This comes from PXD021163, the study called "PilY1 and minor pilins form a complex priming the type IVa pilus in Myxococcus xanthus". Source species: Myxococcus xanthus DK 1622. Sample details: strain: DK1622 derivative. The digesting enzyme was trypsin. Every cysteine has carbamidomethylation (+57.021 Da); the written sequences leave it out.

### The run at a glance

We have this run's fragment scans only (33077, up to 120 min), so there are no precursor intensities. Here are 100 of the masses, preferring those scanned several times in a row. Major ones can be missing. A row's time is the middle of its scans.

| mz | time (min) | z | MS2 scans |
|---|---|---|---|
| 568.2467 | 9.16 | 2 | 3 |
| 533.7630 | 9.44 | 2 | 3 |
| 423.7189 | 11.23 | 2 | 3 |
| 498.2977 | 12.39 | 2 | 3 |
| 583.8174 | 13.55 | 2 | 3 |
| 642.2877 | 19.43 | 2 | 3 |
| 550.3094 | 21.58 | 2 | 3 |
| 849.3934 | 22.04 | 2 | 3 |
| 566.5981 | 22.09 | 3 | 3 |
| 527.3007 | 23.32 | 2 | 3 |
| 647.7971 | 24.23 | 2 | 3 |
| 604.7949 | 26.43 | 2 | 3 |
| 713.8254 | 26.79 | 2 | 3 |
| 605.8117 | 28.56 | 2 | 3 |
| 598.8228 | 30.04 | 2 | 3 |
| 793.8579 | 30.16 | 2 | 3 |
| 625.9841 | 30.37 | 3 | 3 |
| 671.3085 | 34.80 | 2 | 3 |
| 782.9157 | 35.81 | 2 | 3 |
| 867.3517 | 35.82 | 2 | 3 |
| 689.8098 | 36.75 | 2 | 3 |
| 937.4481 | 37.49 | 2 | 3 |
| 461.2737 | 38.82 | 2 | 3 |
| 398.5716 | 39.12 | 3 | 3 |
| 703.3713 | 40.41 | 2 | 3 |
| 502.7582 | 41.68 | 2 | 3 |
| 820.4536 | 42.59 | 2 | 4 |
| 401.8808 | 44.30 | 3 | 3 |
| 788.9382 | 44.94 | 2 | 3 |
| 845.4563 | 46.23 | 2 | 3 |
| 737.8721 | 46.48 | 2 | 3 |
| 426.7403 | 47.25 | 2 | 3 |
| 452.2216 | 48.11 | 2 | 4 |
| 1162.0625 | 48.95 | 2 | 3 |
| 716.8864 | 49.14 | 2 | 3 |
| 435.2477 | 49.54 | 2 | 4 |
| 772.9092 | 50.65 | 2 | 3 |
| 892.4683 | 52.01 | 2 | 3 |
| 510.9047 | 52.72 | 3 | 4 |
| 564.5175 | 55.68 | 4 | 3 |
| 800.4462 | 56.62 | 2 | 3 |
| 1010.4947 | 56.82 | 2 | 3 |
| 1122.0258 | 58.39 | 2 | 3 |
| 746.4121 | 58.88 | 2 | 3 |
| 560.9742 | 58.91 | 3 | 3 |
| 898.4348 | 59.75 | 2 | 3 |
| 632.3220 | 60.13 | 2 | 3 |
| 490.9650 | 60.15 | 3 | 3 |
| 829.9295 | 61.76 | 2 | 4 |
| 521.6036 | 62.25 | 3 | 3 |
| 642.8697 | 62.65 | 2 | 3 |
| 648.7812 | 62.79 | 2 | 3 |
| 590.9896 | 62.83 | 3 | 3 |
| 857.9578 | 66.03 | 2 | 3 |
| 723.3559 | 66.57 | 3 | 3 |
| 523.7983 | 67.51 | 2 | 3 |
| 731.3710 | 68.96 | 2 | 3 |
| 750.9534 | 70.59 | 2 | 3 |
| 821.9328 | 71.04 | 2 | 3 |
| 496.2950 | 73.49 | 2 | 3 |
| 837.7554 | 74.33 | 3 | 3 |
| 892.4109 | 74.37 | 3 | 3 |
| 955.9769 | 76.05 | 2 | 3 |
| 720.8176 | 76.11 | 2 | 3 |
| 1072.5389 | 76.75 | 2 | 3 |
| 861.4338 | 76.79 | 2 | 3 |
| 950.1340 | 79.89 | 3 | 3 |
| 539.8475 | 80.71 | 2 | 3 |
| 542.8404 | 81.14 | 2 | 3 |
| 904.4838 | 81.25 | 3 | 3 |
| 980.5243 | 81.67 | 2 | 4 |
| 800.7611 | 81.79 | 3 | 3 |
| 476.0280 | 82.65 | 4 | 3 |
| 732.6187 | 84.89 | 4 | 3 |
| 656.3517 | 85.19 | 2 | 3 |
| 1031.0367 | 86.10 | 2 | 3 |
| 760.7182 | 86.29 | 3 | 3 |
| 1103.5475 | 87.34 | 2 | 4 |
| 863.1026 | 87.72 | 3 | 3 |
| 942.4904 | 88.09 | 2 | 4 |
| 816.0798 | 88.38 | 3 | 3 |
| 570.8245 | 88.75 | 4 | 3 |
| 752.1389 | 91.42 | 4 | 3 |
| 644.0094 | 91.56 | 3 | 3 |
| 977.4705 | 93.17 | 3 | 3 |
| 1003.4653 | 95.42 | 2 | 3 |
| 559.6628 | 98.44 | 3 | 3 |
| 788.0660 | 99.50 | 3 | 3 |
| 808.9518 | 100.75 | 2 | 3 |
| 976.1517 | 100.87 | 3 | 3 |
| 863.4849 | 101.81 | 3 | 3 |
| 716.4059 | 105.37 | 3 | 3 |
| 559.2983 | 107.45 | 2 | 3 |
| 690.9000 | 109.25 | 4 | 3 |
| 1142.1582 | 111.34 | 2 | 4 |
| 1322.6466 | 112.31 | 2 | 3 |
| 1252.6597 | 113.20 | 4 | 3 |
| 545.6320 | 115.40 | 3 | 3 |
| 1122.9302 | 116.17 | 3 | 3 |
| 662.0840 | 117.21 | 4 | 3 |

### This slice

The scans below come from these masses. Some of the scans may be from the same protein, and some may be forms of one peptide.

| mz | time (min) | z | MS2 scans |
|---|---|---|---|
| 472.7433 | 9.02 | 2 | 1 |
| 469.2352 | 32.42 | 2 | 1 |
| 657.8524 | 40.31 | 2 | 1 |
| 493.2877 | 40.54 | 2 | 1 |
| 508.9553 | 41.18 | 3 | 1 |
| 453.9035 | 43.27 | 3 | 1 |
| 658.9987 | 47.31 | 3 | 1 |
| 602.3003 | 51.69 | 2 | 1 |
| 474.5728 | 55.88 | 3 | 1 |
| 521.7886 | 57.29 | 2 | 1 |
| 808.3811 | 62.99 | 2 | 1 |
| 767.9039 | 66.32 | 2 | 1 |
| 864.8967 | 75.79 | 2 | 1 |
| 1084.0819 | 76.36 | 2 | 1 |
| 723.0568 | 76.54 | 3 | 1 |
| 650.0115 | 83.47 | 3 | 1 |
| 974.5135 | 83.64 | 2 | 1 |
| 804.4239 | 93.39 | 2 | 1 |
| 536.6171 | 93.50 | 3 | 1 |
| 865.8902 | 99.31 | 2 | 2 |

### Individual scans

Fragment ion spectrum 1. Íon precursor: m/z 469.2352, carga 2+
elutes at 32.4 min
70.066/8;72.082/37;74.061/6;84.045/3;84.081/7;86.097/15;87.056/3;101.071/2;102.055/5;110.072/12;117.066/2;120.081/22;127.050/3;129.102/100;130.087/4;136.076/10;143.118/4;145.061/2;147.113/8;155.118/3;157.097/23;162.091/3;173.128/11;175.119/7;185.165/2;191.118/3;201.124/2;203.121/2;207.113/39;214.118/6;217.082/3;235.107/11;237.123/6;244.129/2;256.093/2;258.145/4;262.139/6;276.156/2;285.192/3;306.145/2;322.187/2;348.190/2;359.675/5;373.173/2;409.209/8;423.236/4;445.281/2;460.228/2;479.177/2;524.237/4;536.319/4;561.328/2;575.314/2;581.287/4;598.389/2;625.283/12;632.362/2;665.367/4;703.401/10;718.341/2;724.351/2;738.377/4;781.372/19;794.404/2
Interpretation: GVGVTDFDK
Assignment confidence: 99%
Other contenders: none in contention
Source protein: Oxidoreductase, short chain dehydrogenase/reductase family (MXAN_7310, Q1CW00)
Fragment assignments:
Imm-V	72.08
Imm-T	74.06
Imm-K-NH3	84.08
Imm-F	120.08
a2	129.10
y1-NH3	130.09
y1	147.11
b2	157.10
internal VT-CO	173.13
internal VT	201.12
b3	214.12
internal TD	217.08
y2-H2O	244.13
internal GVT	258.15
y2	262.14
internal GVTD	373.17
y3	409.21
precursor-H2O²⁺	460.23
internal TDFD	479.18
y4	524.24
y5	625.28
y6	724.35
y7	781.37
Likely interfering peptide: SFAAATLEK (2+), giving b2 235.11, y2 276.16, b3 306.15, y5 561.33, y6 632.36, y7 703.40

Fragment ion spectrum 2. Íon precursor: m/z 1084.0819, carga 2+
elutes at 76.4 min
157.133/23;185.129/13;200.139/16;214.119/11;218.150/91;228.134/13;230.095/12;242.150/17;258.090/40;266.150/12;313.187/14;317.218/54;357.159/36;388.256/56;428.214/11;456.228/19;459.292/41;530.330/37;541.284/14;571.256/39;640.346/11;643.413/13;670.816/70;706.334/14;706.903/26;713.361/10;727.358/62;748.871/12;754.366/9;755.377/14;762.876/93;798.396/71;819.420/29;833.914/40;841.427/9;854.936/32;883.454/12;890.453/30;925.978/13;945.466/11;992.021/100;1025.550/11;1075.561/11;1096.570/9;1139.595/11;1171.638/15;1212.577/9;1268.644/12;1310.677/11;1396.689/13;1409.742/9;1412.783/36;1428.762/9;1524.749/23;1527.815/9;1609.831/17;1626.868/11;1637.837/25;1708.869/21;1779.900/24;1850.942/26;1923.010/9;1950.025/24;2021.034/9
Interpretation: ALPCVVDIRDEQQIAAAVAK
Assignment confidence: 99%
Other contenders: none in contention
Source protein: Oxidoreductase, short chain dehydrogenase/reductase family (MXAN_7310, Q1CW00)
Fragment assignments:
a2	157.13
b2	185.13
y2-H2O	200.14
internal AAA	214.12
y2	218.15
internal PC-CO	230.10
internal QI	242.15
internal PC	258.09
internal QIA	313.19
y3	317.22
internal PCV	357.16
y4	388.26
internal PCVV	456.23
y5	459.29
y6	530.33
b5	541.28
internal PCVVD	571.26
b6	640.35
y7	643.41
y13²⁺	706.90
b13-NH3²⁺	754.37
b7	755.38
b13²⁺	762.88
b14²⁺	819.42
b15²⁺	854.94
b16²⁺	890.45
b17²⁺	925.98
y18²⁺	992.02
precursor-NH3²⁺	1075.56
b10	1139.60
b11	1268.64
b12	1396.69
y13	1412.78
b13	1524.75
y14	1527.82
a14	1609.83
y15	1626.87
b14	1637.84
b15	1708.87
b16	1779.90
b17	1850.94
b18	1950.03
b19	2021.03

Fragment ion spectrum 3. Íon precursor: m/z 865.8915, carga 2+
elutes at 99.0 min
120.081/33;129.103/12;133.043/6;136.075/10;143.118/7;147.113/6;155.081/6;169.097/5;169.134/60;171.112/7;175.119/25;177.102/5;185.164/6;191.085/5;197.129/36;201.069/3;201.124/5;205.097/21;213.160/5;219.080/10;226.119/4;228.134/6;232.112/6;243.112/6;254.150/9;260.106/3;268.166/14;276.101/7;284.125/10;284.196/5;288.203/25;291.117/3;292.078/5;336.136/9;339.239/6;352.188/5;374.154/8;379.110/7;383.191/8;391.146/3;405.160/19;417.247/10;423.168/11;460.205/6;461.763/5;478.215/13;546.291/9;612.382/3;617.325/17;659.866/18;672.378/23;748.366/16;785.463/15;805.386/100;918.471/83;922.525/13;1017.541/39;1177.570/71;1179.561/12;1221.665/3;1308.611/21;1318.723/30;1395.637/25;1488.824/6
Interpretation: FGMSMCVLGMAEELR
Assignment confidence: 99%
Other contenders: none in contention
Source protein: Oxidoreductase, short chain dehydrogenase/reductase family (MXAN_7310, Q1CW00)
Fragment assignments:
Imm-F	120.08
Imm-C(cam)	133.04
internal LG-CO	143.12
internal LG	171.11
y1	175.12
a2	177.10
internal VL-CO	185.16
internal MS-CO	191.09
internal MS-H2O	201.07
b2	205.10
internal VL	213.16
internal MS	219.08
internal CV-CO	232.11
internal CV	260.11
internal GMS	276.10
y2	288.20
internal MC	292.08
b3	336.14
internal SMC	379.11
internal MCV	391.15
b4-H2O	405.16
y3	417.25
b4	423.17
y4	546.29
y5	617.33
y6	748.37
y7	805.39
y8	918.47
y9	1017.54
y10	1177.57
y11	1308.61
y12	1395.64

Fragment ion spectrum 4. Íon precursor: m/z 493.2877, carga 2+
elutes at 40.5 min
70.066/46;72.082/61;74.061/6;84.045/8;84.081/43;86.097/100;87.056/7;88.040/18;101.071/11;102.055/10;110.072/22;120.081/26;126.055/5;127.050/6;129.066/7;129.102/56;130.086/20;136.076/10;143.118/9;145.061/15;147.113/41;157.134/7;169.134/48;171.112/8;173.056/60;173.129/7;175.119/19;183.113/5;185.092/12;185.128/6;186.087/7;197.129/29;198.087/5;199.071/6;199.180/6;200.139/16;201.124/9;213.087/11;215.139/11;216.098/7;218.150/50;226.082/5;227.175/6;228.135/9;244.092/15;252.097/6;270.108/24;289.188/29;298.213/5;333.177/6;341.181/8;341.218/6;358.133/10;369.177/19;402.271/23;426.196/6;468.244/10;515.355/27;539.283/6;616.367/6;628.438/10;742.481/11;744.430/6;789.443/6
Interpretation: DGANIIIAAK
Assignment confidence: 99%
Other contenders: none in contention
Source protein: Oxidoreductase, short chain dehydrogenase/reductase family (MXAN_7310, Q1CW00)
Fragment assignments:
Imm-K-NH3	84.08
Imm-L/I	86.10
Imm-N	87.06
a1	88.04
internal GA-CO	101.07
internal GA	129.07
y1-H2O	129.10
y1-NH3	130.09
a2	145.06
y1	147.11
internal IA-CO	157.13
b2	173.06
internal IA	185.13
internal AN	186.09
internal II-CO	199.18
y2-H2O	200.14
y2-NH3	201.12
a3	216.10
y2	218.15
b3-H2O	226.08
internal II	227.18
internal NI	228.14
b3	244.09
y3	289.19
internal IIA	298.21
internal NII	341.22
b4	358.13
y4	402.27
y5	515.36
y6	628.44
y7	742.48

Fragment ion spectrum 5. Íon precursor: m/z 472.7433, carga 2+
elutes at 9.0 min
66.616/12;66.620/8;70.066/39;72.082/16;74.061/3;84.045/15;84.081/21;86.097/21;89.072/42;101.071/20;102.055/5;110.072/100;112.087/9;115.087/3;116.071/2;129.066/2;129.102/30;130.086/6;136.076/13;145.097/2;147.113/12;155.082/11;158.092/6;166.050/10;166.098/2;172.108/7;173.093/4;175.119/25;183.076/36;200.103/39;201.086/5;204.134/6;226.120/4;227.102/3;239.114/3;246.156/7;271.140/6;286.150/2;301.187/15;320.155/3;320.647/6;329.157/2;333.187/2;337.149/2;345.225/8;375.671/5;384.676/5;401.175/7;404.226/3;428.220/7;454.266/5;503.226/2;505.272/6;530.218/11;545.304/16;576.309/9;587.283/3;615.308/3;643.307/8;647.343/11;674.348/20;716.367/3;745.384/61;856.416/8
Interpretation: AQAEAEVAR
Assignment confidence: 99%
Other contenders: none in contention
Source protein: histidine kinase (MXAN_2785, Q1D8M1)
Fragment assignments:
Imm-V	72.08
Imm-E-H2O	84.05
Imm-Q	101.07
Imm-E	102.06
Imm-R-NH3	112.09
y1-NH3	158.09
a2	172.11
y1	175.12
b2-NH3	183.08
b2	200.10
y2	246.16
b3	271.14
y3	345.23
y8-H2O²⁺	428.22
y5	545.30
y6	674.35
y7	745.38
y8-NH3	856.42

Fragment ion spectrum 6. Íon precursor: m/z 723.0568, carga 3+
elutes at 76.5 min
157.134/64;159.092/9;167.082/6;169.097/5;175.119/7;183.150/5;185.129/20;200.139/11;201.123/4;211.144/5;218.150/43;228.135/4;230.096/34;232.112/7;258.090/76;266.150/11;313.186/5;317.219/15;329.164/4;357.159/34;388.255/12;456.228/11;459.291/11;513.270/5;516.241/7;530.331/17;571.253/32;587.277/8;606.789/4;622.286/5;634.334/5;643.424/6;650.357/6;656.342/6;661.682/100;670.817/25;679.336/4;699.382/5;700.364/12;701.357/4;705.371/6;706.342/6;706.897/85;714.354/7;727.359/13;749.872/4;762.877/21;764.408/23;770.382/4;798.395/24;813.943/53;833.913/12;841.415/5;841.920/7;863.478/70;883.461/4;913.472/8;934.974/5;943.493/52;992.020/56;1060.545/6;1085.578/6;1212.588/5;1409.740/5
Same neutral mass as scan 2, in a different charge state and at about the same time. Recurring here: that scan's b13²⁺, y2, y3, y4, y5, y6, y13²⁺ and y18²⁺.
Interpretation: ALPCVVDIRDEQQIAAAVAK
Assignment confidence: 99%
Other contenders: none in contention
Source protein: Oxidoreductase, short chain dehydrogenase/reductase family (MXAN_7310, Q1CW00)
Fragment assignments:
a2	157.13
internal LP-CO	183.15
b2	185.13
y2-H2O	200.14
y2-NH3	201.12
internal LP	211.14
y2	218.15
internal PC-CO	230.10
internal PC	258.09
internal QIA	313.19
y3	317.22
internal PCV	357.16
y4	388.26
internal PCVV	456.23
y5	459.29
y6	530.33
internal PCVVD	571.25
y12²⁺	650.36
y18³⁺	661.68
y19³⁺	699.38
y13²⁺	706.90
b13²⁺	762.88
y14²⁺	764.41
y15²⁺	813.94
y16²⁺	863.48
y17-NH3²⁺	934.97
y17²⁺	943.49
y18²⁺	992.02

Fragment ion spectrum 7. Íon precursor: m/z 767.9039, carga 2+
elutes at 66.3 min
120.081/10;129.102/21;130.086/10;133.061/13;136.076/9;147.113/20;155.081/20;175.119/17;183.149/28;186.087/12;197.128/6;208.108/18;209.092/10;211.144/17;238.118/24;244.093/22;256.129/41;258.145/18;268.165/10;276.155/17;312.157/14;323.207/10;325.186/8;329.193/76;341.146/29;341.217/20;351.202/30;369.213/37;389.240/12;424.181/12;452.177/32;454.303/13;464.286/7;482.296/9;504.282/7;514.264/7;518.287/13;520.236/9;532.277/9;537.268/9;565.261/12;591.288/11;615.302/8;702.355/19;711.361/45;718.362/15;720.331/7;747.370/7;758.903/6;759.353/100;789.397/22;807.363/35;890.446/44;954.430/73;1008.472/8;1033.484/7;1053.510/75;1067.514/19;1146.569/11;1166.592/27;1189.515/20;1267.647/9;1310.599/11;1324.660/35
Interpretation: LPGTIYTAAEEIEK
Assignment confidence: 99%
Other contenders: none in contention
Source protein: Oxidoreductase, short chain dehydrogenase/reductase family (MXAN_7310, Q1CW00)
Fragment assignments:
y1-H2O	129.10
y1-NH3	130.09
Imm-Y	136.08
y1	147.11
internal PG	155.08
a2	183.15
b2	211.14
internal PGT-H2O	238.12
internal PGT	256.13
y2-H2O	258.15
b3	268.17
y2	276.16
a4	341.22
b4-H2O	351.20
b4	369.21
y3	389.24
a5	454.30
b5-H2O	464.29
b5	482.30
y4	518.29
internal PGTIY	532.28
y13-H2O²⁺	702.36
y13²⁺	711.36
y6	718.36
precursor-H2O²⁺	758.90
y7	789.40
y8	890.45
y9	1053.51
b11	1146.57
y10	1166.59
y11	1267.65
y12	1324.66
Likely interfering peptide: QPDQIFSEFDGPR (2+), giving y1 175.12, y3 329.19, b3 341.15, y5 591.29, y6 720.33, y7 807.36, y8 954.43, y9 1067.51, y11 1310.60

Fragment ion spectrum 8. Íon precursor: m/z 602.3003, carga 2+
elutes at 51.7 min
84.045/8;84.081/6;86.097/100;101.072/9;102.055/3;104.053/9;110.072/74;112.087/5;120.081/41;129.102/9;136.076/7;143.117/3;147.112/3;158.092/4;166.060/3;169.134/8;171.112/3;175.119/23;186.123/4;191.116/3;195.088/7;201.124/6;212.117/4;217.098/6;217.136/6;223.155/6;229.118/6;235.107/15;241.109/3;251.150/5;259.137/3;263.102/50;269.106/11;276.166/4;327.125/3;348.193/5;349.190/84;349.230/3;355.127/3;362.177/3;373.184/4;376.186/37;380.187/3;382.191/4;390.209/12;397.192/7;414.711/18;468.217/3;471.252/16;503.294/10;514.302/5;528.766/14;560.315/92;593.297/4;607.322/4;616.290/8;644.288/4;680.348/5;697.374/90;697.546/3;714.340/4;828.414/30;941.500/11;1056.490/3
Interpretation: FDLMHGINTR
Assignment confidence: 99%
Other contenders: none in contention
Source protein: Oxidoreductase, short chain dehydrogenase/reductase family (MXAN_7310, Q1CW00)
Fragment assignments:
Imm-L/I	86.10
Imm-M	104.05
Imm-H	110.07
Imm-R-NH3	112.09
Imm-F	120.08
internal GI-CO	143.12
y1-NH3	158.09
internal GI	171.11
y1	175.12
internal HG	195.09
internal DL-CO	201.12
internal DL	229.12
a2	235.11
y2-NH3	259.14
b2	263.10
internal MH	269.11
y2	276.17
a3	348.19
y6²⁺	349.19
y3-NH3	373.18
b3	376.19
internal LMH	382.19
y3	390.21
y7²⁺	414.71
y8²⁺	471.25
y4	503.29
y9²⁺	528.77
y5	560.32
precursor-H2O²⁺	593.30
a5	616.29
b5	644.29
y6-NH3	680.35
y6	697.37
y7	828.41
y8	941.50

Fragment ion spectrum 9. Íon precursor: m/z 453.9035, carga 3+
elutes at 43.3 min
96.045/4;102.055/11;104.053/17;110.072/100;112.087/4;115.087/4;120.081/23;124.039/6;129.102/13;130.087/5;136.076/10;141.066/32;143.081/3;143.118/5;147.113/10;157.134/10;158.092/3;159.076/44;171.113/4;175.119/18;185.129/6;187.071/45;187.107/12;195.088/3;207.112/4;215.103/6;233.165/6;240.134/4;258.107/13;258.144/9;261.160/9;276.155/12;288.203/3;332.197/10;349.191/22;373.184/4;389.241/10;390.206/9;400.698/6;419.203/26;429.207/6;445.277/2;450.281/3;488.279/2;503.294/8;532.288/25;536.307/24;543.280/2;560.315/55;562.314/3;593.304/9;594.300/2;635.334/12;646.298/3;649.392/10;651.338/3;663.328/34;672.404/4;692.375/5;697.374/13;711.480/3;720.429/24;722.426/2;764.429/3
Compared with scan 8, this peptide measures about 156.10 Da heavier. The peaks in common include scan 8's y1, y3, y4, y5, y6 and y6²⁺. Moved by the same mass: that scan's b2 to 419.20 (b3 here), b3 to 532.29 (b4 here).
Interpretation: RFDLMHGINTR
Assignment confidence: 99%
Other contenders: none in contention
Source protein: Oxidoreductase, short chain dehydrogenase/reductase family (MXAN_7310, Q1CW00)
Fragment assignments:
Imm-M	104.05
Imm-H	110.07
Imm-R-NH3	112.09
Imm-F	120.08
internal GI-CO	143.12
y1-NH3	158.09
internal GI	171.11
y1	175.12
internal HG	195.09
y6²⁺	349.19
y3-NH3	373.18
y3	390.21
b6²⁺	400.70
b3	419.20
b7²⁺	429.21
y4	503.29
b4	532.29
y5	560.32
a5	635.33
b5-NH3	646.30
b5	663.33
y6	697.37
Likely interfering peptide: GEAIFLEK (2+), giving y1 147.11, b2 187.07, b3 258.11, y2 276.16, y3 389.24, y4 536.31, y5 649.39, y6 720.43

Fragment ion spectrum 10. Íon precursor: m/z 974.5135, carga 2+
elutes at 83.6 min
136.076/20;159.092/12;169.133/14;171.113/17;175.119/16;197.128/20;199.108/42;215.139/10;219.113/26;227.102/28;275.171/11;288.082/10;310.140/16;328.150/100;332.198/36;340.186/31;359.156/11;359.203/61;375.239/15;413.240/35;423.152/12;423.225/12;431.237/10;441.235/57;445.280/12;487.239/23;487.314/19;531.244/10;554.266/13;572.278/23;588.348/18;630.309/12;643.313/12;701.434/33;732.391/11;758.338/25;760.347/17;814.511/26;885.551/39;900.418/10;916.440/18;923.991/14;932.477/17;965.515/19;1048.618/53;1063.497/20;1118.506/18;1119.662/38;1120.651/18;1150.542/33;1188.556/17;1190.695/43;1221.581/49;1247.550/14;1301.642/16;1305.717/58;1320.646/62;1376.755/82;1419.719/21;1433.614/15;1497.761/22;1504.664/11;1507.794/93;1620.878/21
Interpretation: TPEIMADAAYAILTKPSR
Assignment confidence: 99%
Other contenders: none in contention
Source protein: Oxidoreductase, short chain dehydrogenase/reductase family (MXAN_7310, Q1CW00)
Fragment assignments:
Imm-Y	136.08
a2	171.11
y1	175.12
internal LT-H2O	197.13
b2	199.11
internal LT	215.14
internal PE	227.10
b3-H2O	310.14
b3	328.15
internal PEI	340.19
y3	359.20
a4	413.24
b4-H2O	423.23
b4	441.24
b5-H2O	554.27
b5	572.28
y5	588.35
b6	643.31
y6	701.43
b7	758.34
y7	814.51
y8	885.55
b9	900.42
y17²⁺	923.99
precursor-H2O²⁺	965.52
y9	1048.62
y10	1119.66
y11	1190.70
y12	1305.72
y13	1376.76
y14	1507.79
y15	1620.88
Likely interfering peptide: TATEQVVASMAEIEDVTR (2+), giving b5 531.24, b6 630.31, y6 732.39, y10 1150.54, y11 1221.58, y12 1320.65, y13 1419.72

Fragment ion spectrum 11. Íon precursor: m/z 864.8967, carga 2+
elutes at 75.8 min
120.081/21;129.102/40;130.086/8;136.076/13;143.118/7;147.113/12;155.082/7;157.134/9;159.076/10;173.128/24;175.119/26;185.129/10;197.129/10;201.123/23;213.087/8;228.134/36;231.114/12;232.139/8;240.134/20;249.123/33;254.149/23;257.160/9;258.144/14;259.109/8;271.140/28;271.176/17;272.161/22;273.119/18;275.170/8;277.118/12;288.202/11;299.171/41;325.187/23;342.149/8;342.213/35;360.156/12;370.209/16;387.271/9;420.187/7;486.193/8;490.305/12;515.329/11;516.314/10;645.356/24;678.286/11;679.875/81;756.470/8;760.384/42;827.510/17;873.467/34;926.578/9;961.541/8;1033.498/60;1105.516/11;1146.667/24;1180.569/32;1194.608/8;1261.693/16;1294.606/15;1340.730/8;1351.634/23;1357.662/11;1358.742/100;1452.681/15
Interpretation: EFTGNFCIDEEVLR
Assignment confidence: 99%
Other contenders: none in contention
Source protein: Oxidoreductase, short chain dehydrogenase/reductase family (MXAN_7310, Q1CW00)
Fragment assignments:
Imm-F	120.08
y1	175.12
a2	249.12
b2-H2O	259.11
y2-NH3	271.18
internal TGN	273.12
b2	277.12
y2	288.20
b3-H2O	360.16
y3	387.27
internal FTGN	420.19
y4	516.31
y5	645.36
b6-H2O	678.29
y6	760.38
y7	873.47
y8	1033.50
y9	1180.57
y10	1294.61
y11	1351.63
y12	1452.68

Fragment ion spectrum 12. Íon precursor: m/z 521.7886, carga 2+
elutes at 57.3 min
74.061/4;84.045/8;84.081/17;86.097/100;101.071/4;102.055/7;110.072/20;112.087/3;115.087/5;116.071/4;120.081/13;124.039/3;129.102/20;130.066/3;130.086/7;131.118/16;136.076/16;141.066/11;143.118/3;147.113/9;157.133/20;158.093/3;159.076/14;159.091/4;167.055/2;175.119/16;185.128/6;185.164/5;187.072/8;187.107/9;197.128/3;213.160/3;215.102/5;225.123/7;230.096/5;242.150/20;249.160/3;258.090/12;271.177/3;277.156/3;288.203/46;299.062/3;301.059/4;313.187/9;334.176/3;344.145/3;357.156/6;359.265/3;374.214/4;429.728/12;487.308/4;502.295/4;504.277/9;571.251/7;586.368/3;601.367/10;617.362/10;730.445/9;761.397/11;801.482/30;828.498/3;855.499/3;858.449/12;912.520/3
Relative to scan 2, this peptide measures about 1124.59 Da lighter. Shared peaks include that scan's b2. Shifted by that mass, divided by the ion's charge: that scan's y13 to 288.20 (y2 here), y18²⁺ to 429.73 (y7²⁺ here).
Interpretation: ALPCVVDIR
Assignment confidence: 99%
Other contenders: none in contention
Source protein: Oxidoreductase, short chain dehydrogenase/reductase family (MXAN_7310, Q1CW00)
Fragment assignments:
Imm-L/I	86.10
Imm-R-NH3	112.09
a2	157.13
y1-NH3	158.09
y1	175.12
b2	185.13
y2-NH3	271.18
y2	288.20
internal PCV	357.16
y7²⁺	429.73
y4	502.30
internal PCVVD	571.25
y5	601.37
y6	761.40
y7	858.45
Likely interfering peptide: LQALISEIR (2+), giving b2 242.15, b3 313.19, y4 504.28, y5 617.36, y6 730.45, y7 801.48

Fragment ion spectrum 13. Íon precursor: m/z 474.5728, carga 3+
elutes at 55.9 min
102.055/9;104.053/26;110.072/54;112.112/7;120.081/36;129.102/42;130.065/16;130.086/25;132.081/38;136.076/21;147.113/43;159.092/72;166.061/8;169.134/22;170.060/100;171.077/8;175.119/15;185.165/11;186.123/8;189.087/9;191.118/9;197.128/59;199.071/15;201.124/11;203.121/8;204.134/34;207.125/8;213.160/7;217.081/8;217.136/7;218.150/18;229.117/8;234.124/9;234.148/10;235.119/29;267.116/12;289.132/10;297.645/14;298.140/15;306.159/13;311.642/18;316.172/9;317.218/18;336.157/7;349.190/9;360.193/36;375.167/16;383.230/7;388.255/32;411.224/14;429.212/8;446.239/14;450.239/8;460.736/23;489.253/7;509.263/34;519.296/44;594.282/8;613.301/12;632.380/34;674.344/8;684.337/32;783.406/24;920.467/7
Interpretation: WFAPHVAYTMAK
Assignment confidence: 99%
Other contenders: none in contention
Source protein: Oxidoreductase, short chain dehydrogenase/reductase family (MXAN_7310, Q1CW00)
Fragment assignments:
Imm-M	104.05
Imm-H	110.07
Imm-F	120.08
y1-H2O	129.10
y1-NH3	130.09
Imm-Y	136.08
y1	147.11
Imm-W	159.09
y2-NH3	201.12
y2	218.15
a2	306.16
internal AYT	336.16
y3	349.19
y4	450.24
y8²⁺	460.74
y9²⁺	509.26
y5	613.30
y6	684.34
y7	783.41
y8	920.47

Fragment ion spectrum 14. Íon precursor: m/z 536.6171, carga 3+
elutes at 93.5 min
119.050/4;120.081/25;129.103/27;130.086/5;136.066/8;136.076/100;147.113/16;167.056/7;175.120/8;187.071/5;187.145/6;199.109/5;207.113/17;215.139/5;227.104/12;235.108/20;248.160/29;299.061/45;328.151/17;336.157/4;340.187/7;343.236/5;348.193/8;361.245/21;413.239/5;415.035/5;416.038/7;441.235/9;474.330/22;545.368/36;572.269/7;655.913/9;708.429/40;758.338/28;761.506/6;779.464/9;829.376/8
Compared with scan 10, this peptide measures about 340.18 Da lighter. The peaks in common include that scan's b2, b3, b4, b5 and b7. Moved by the same mass: that scan's y5 to 248.16 (y2 here), y6 to 361.25 (y3 here), y7 to 474.33 (y4 here), y8 to 545.37 (y5 here), y9 to 708.43 (y6 here).
Interpretation: TPEIMADAAYAILTK
Assignment confidence: 99%
Other contenders: none in contention
Source protein: Oxidoreductase, short chain dehydrogenase/reductase family (MXAN_7310, Q1CW00)
Fragment assignments:
y1-H2O	129.10
y1-NH3	130.09
Imm-Y	136.08
y1	147.11
internal AD	187.07
internal LT-CO	187.15
b2	199.11
internal AY-CO	207.11
internal LT	215.14
internal PE	227.10
internal AY	235.11
y2	248.16
b3	328.15
internal PEI	340.19
y3-H2O	343.24
internal YAI	348.19
y3	361.25
a4	413.24
b4	441.24
y4	474.33
y5	545.37
b5	572.27
y6	708.43
b7	758.34
y7	779.46
b8	829.38

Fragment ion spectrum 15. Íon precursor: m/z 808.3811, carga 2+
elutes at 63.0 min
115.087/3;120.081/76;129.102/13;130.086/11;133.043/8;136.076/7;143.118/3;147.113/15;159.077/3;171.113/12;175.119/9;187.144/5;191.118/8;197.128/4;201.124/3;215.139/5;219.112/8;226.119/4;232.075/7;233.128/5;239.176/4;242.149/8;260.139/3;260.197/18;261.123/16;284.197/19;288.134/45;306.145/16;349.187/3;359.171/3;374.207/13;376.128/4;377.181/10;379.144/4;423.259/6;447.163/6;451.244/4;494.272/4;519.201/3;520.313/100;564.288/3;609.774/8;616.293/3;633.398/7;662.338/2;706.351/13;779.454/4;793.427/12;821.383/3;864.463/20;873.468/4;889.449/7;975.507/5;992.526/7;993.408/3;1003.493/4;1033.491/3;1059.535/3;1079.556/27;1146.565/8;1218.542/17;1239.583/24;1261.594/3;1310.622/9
Interpretation: GTFACSQACIPYLK
Assignment confidence: 99%
Other contenders: none in contention
Source protein: Oxidoreductase, short chain dehydrogenase/reductase family (MXAN_7310, Q1CW00)
Fragment assignments:
Imm-F	120.08
y1-H2O	129.10
y1-NH3	130.09
Imm-C(cam)	133.04
Imm-Y	136.08
y1	147.11
b2	159.08
internal FA-CO	191.12
internal FA	219.11
internal AC	232.08
internal PY-CO	233.13
y2	260.20
internal PY	261.12
b3-H2O	288.13
b3	306.15
a4	349.19
b4-H2O	359.17
internal IPY	374.21
internal CSQ	376.13
b4	377.18
internal FAC	379.14
y3	423.26
internal ACSQ	447.16
b5-H2O	519.20
y4	520.31
y5	633.40
y6	793.43
y7	864.46
y8	992.53
y9	1079.56
y10	1239.58
y11	1310.62

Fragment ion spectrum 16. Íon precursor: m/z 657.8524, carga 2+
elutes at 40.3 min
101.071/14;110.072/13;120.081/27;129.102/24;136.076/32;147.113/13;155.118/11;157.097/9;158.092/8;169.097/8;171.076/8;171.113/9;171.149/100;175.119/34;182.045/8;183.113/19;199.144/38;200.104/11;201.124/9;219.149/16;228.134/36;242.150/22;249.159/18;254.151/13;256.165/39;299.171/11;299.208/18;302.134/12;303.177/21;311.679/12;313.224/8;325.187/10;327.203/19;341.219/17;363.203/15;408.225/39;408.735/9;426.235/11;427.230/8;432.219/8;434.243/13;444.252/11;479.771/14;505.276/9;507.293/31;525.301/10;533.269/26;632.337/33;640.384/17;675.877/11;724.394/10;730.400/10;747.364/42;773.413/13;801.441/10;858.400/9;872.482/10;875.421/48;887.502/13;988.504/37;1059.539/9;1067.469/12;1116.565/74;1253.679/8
Interpretation: VVGALQDVTEQR
Assignment confidence: 99%
Other contenders: none in contention
Source protein: histidine kinase (MXAN_2785, Q1D8M1)
Fragment assignments:
Imm-Q	101.07
internal VG-CO	129.10
internal VG	157.10
y1-NH3	158.09
a2	171.15
y1	175.12
internal VT-H2O	183.11
b2	199.14
internal VT	201.12
internal VGA	228.13
internal LQ	242.15
b3	256.17
a4	299.21
y2	303.18
b4	327.20
internal VGAL	341.22
y3	432.22
y4	533.27
y5	632.34
y6	747.36
y7-NH3	858.40
y7	875.42
y8	988.50
y9	1059.54
y10	1116.57

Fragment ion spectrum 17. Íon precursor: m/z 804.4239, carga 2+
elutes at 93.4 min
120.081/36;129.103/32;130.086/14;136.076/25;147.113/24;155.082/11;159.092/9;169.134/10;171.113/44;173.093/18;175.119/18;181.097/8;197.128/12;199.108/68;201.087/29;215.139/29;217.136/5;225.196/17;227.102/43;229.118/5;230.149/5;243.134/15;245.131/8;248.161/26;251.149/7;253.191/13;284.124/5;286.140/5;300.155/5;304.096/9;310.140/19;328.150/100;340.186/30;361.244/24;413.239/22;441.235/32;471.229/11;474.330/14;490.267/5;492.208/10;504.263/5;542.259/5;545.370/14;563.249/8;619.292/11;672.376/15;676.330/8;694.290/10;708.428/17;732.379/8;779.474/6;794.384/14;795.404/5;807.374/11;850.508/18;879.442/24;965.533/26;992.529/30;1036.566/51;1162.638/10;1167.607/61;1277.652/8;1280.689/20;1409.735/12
Same neutral mass as scan 14, in a different charge state and at about the same time. The peaks in common include scan 14's b4, y1, y2, y3, y4, y5, y6 and y7.
Interpretation: TPEIMADAAYAILTK
Assignment confidence: 99%
Other contenders: none in contention
Source protein: Oxidoreductase, short chain dehydrogenase/reductase family (MXAN_7310, Q1CW00)
Fragment assignments:
y1-H2O	129.10
y1-NH3	130.09
Imm-Y	136.08
y1	147.11
a2	171.11
b2-H2O	181.10
internal LT-H2O	197.13
b2	199.11
internal LT	215.14
internal IM-CO	217.14
internal PE	227.10
y2-H2O	230.15
internal EI	243.13
internal IM	245.13
y2	248.16
a3	300.16
b3-H2O	310.14
b3	328.15
internal PEI	340.19
y3	361.24
a4	413.24
b4	441.24
internal PEIM	471.23
y4	474.33
y5	545.37
y6	708.43
y7	779.47
y8	850.51
y9	965.53
y10	1036.57
y11	1167.61
y12	1280.69
y13	1409.74

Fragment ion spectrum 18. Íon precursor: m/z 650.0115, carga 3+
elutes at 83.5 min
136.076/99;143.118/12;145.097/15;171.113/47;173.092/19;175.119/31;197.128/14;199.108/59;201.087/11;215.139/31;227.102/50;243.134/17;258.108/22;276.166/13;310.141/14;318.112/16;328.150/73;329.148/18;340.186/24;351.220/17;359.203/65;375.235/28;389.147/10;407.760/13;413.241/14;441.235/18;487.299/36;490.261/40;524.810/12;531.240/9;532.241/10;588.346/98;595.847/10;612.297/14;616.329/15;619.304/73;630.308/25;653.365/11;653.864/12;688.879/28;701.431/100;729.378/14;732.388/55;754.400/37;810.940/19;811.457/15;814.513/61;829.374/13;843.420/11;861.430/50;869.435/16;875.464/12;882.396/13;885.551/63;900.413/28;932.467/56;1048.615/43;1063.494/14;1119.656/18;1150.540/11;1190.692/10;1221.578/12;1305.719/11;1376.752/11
The same neutral mass as scan 10, at another charge and at about the same time. Recurring here: scan 10's y6, y7, y8, y9, y10, y11, y12 and y13.
Interpretation: TPEIMADAAYAILTKPSR
Assignment confidence: 99%
Other contenders: none in contention
Source protein: Oxidoreductase, short chain dehydrogenase/reductase family (MXAN_7310, Q1CW00)
Fragment assignments:
Imm-Y	136.08
a2	171.11
y1	175.12
internal LT-H2O	197.13
b2	199.11
internal LT	215.14
internal PE	227.10
internal EI	243.13
internal ADA	258.11
b3-H2O	310.14
internal MAD	318.11
b3	328.15
internal PEI	340.19
y6²⁺	351.22
y3	359.20
internal MADA	389.15
y7²⁺	407.76
a4	413.24
b4	441.24
y4	487.30
y9²⁺	524.81
y5	588.35
y11²⁺	595.85
y17³⁺	616.33
y12²⁺	653.37
y12²⁺ M+1	653.86
y13²⁺	688.88
y6	701.43
y14²⁺	754.40
y15²⁺	810.94
y7	814.51
b8	829.37
y16²⁺	875.46
b9-H2O	882.40
y8	885.55
b9	900.41
y9	1048.62
y10	1119.66
y11	1190.69
y12	1305.72
y13	1376.75
Likely interfering peptide: TATEQVVASMAEIEDVTR (3+), giving b2 173.09, y2 276.17, y3 375.24, y4 490.26, b5 531.24, y5 619.30, b6 630.31, b7 729.38, y6 732.39, y7 861.43, y8 932.47, y10 1150.54, y11 1221.58

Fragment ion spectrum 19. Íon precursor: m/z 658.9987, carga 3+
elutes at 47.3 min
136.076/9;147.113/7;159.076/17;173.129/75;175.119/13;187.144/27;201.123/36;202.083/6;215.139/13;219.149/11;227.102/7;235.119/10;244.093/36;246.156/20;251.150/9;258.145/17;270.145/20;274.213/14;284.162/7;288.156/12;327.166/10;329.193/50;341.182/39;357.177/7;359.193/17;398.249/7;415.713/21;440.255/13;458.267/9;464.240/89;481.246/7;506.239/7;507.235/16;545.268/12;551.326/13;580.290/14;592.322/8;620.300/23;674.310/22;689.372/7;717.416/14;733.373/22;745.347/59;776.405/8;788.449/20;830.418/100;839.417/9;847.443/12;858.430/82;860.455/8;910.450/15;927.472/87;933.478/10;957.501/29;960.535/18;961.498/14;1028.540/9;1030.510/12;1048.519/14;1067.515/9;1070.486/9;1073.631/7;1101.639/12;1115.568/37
Interpretation: ASNPHILNNSPPLNMEAR
Assignment confidence: 99%
Other contenders: none in contention
Source protein: Oxidoreductase, short chain dehydrogenase/reductase family (MXAN_7310, Q1CW00)
Fragment assignments:
b2	159.08
y1	175.12
y2	246.16
y7²⁺	415.71
y8²⁺	464.24
b9²⁺	481.25
y4	506.24
b5	507.24
internal PHILNN	689.37
y6	733.37
y7	830.42
b8	847.44
y8-NH3	910.45
y8	927.47
b10-H2O	1030.51
b10	1048.52
Likely interfering peptide: SISAVIAETDGPR (2+), giving b2 201.12, b3 288.16, y3 329.19, b4 359.19, y5 545.27, y6 674.31, y7 745.35, y8 858.43, y9 957.50, y10 1028.54, y11 1115.57

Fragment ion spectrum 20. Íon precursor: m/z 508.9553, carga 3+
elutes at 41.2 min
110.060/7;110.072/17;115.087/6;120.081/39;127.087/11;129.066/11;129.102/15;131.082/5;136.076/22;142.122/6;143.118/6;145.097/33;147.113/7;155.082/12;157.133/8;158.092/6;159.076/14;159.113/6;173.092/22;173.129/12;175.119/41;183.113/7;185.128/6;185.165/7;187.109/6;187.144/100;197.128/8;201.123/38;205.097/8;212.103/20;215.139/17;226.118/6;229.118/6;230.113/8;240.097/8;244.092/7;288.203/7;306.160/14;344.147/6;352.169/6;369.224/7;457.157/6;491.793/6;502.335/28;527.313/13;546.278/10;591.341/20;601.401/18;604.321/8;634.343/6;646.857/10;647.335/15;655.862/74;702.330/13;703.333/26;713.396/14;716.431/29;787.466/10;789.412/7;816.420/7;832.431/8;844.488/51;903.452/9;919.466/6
Interpretation: TIEQALRPGAEAIR
Assignment confidence: 99%
Other contenders: none in contention
Source protein: histidine kinase (MXAN_2785, Q1D8M1)
Fragment assignments:
y1-NH3	158.09
y1	175.12
a2	187.14
b2-H2O	197.13
b2	215.14
internal PGA	226.12
y2	288.20
y9²⁺	491.79
y10²⁺	527.31
y11²⁺	591.34
y12-H2O²⁺	646.86
y12²⁺	655.86
y7	713.40

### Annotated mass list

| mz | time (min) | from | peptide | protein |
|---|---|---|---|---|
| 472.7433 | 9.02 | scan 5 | AQAEAEVAR | histidine kinase (Q1D8M1) |
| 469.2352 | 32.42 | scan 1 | GVGVTDFDK | Oxidoreductase, short chain dehydrogenase/reductase family (Q1CW00) |
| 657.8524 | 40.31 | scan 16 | VVGALQDVTEQR | histidine kinase (Q1D8M1) |
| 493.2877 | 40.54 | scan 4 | DGANIIIAAK | Oxidoreductase, short chain dehydrogenase/reductase family (Q1CW00) |
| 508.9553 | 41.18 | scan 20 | TIEQALRPGAEAIR | histidine kinase (Q1D8M1) |
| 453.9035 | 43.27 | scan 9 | RFDLMHGINTR | Oxidoreductase, short chain dehydrogenase/reductase family (Q1CW00) |
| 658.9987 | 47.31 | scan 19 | ASNPHILNNSPPLNMEAR | Oxidoreductase, short chain dehydrogenase/reductase family (Q1CW00) |
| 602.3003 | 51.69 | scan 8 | FDLMHGINTR | Oxidoreductase, short chain dehydrogenase/reductase family (Q1CW00) |
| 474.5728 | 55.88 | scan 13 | WFAPHVAYTMAK | Oxidoreductase, short chain dehydrogenase/reductase family (Q1CW00) |
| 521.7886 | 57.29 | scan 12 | ALPCVVDIR | Oxidoreductase, short chain dehydrogenase/reductase family (Q1CW00) |
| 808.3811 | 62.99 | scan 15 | GTFACSQACIPYLK | Oxidoreductase, short chain dehydrogenase/reductase family (Q1CW00) |
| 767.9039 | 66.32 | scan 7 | LPGTIYTAAEEIEK | Oxidoreductase, short chain dehydrogenase/reductase family (Q1CW00) |
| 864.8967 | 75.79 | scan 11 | EFTGNFCIDEEVLR | Oxidoreductase, short chain dehydrogenase/reductase family (Q1CW00) |
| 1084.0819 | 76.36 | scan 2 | ALPCVVDIRDEQQIAAAVAK | Oxidoreductase, short chain dehydrogenase/reductase family (Q1CW00) |
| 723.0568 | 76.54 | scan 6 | ALPCVVDIRDEQQIAAAVAK | Oxidoreductase, short chain dehydrogenase/reductase family (Q1CW00) |
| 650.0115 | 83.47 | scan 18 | TPEIMADAAYAILTKPSR | Oxidoreductase, short chain dehydrogenase/reductase family (Q1CW00) |
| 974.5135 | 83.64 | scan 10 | TPEIMADAAYAILTKPSR | Oxidoreductase, short chain dehydrogenase/reductase family (Q1CW00) |
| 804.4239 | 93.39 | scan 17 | TPEIMADAAYAILTK | Oxidoreductase, short chain dehydrogenase/reductase family (Q1CW00) |
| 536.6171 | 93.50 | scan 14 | TPEIMADAAYAILTK | Oxidoreductase, short chain dehydrogenase/reductase family (Q1CW00) |
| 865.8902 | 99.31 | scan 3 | FGMSMCVLGMAEELR | Oxidoreductase, short chain dehydrogenase/reductase family (Q1CW00) |

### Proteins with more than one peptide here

- Scans 1, 2, 3, 4, 6, 7, 8, 9, 10, 11, 12, 13, 14, 15, 17, 18 and 19: 14 peptides of Oxidoreductase, short chain dehydrogenase/reductase family (MXAN_7310, Q1CW00). These scans cover residues 29-38, 46-59, 64-83, 113-137, 139-183 and 218-258 of its 273 residues.
- Scans 5, 16 and 20: 3 peptides of histidine kinase (MXAN_2785, Q1D8M1). These scans cover residues 407-415, 489-502 and 534-545 of its 1077 residues.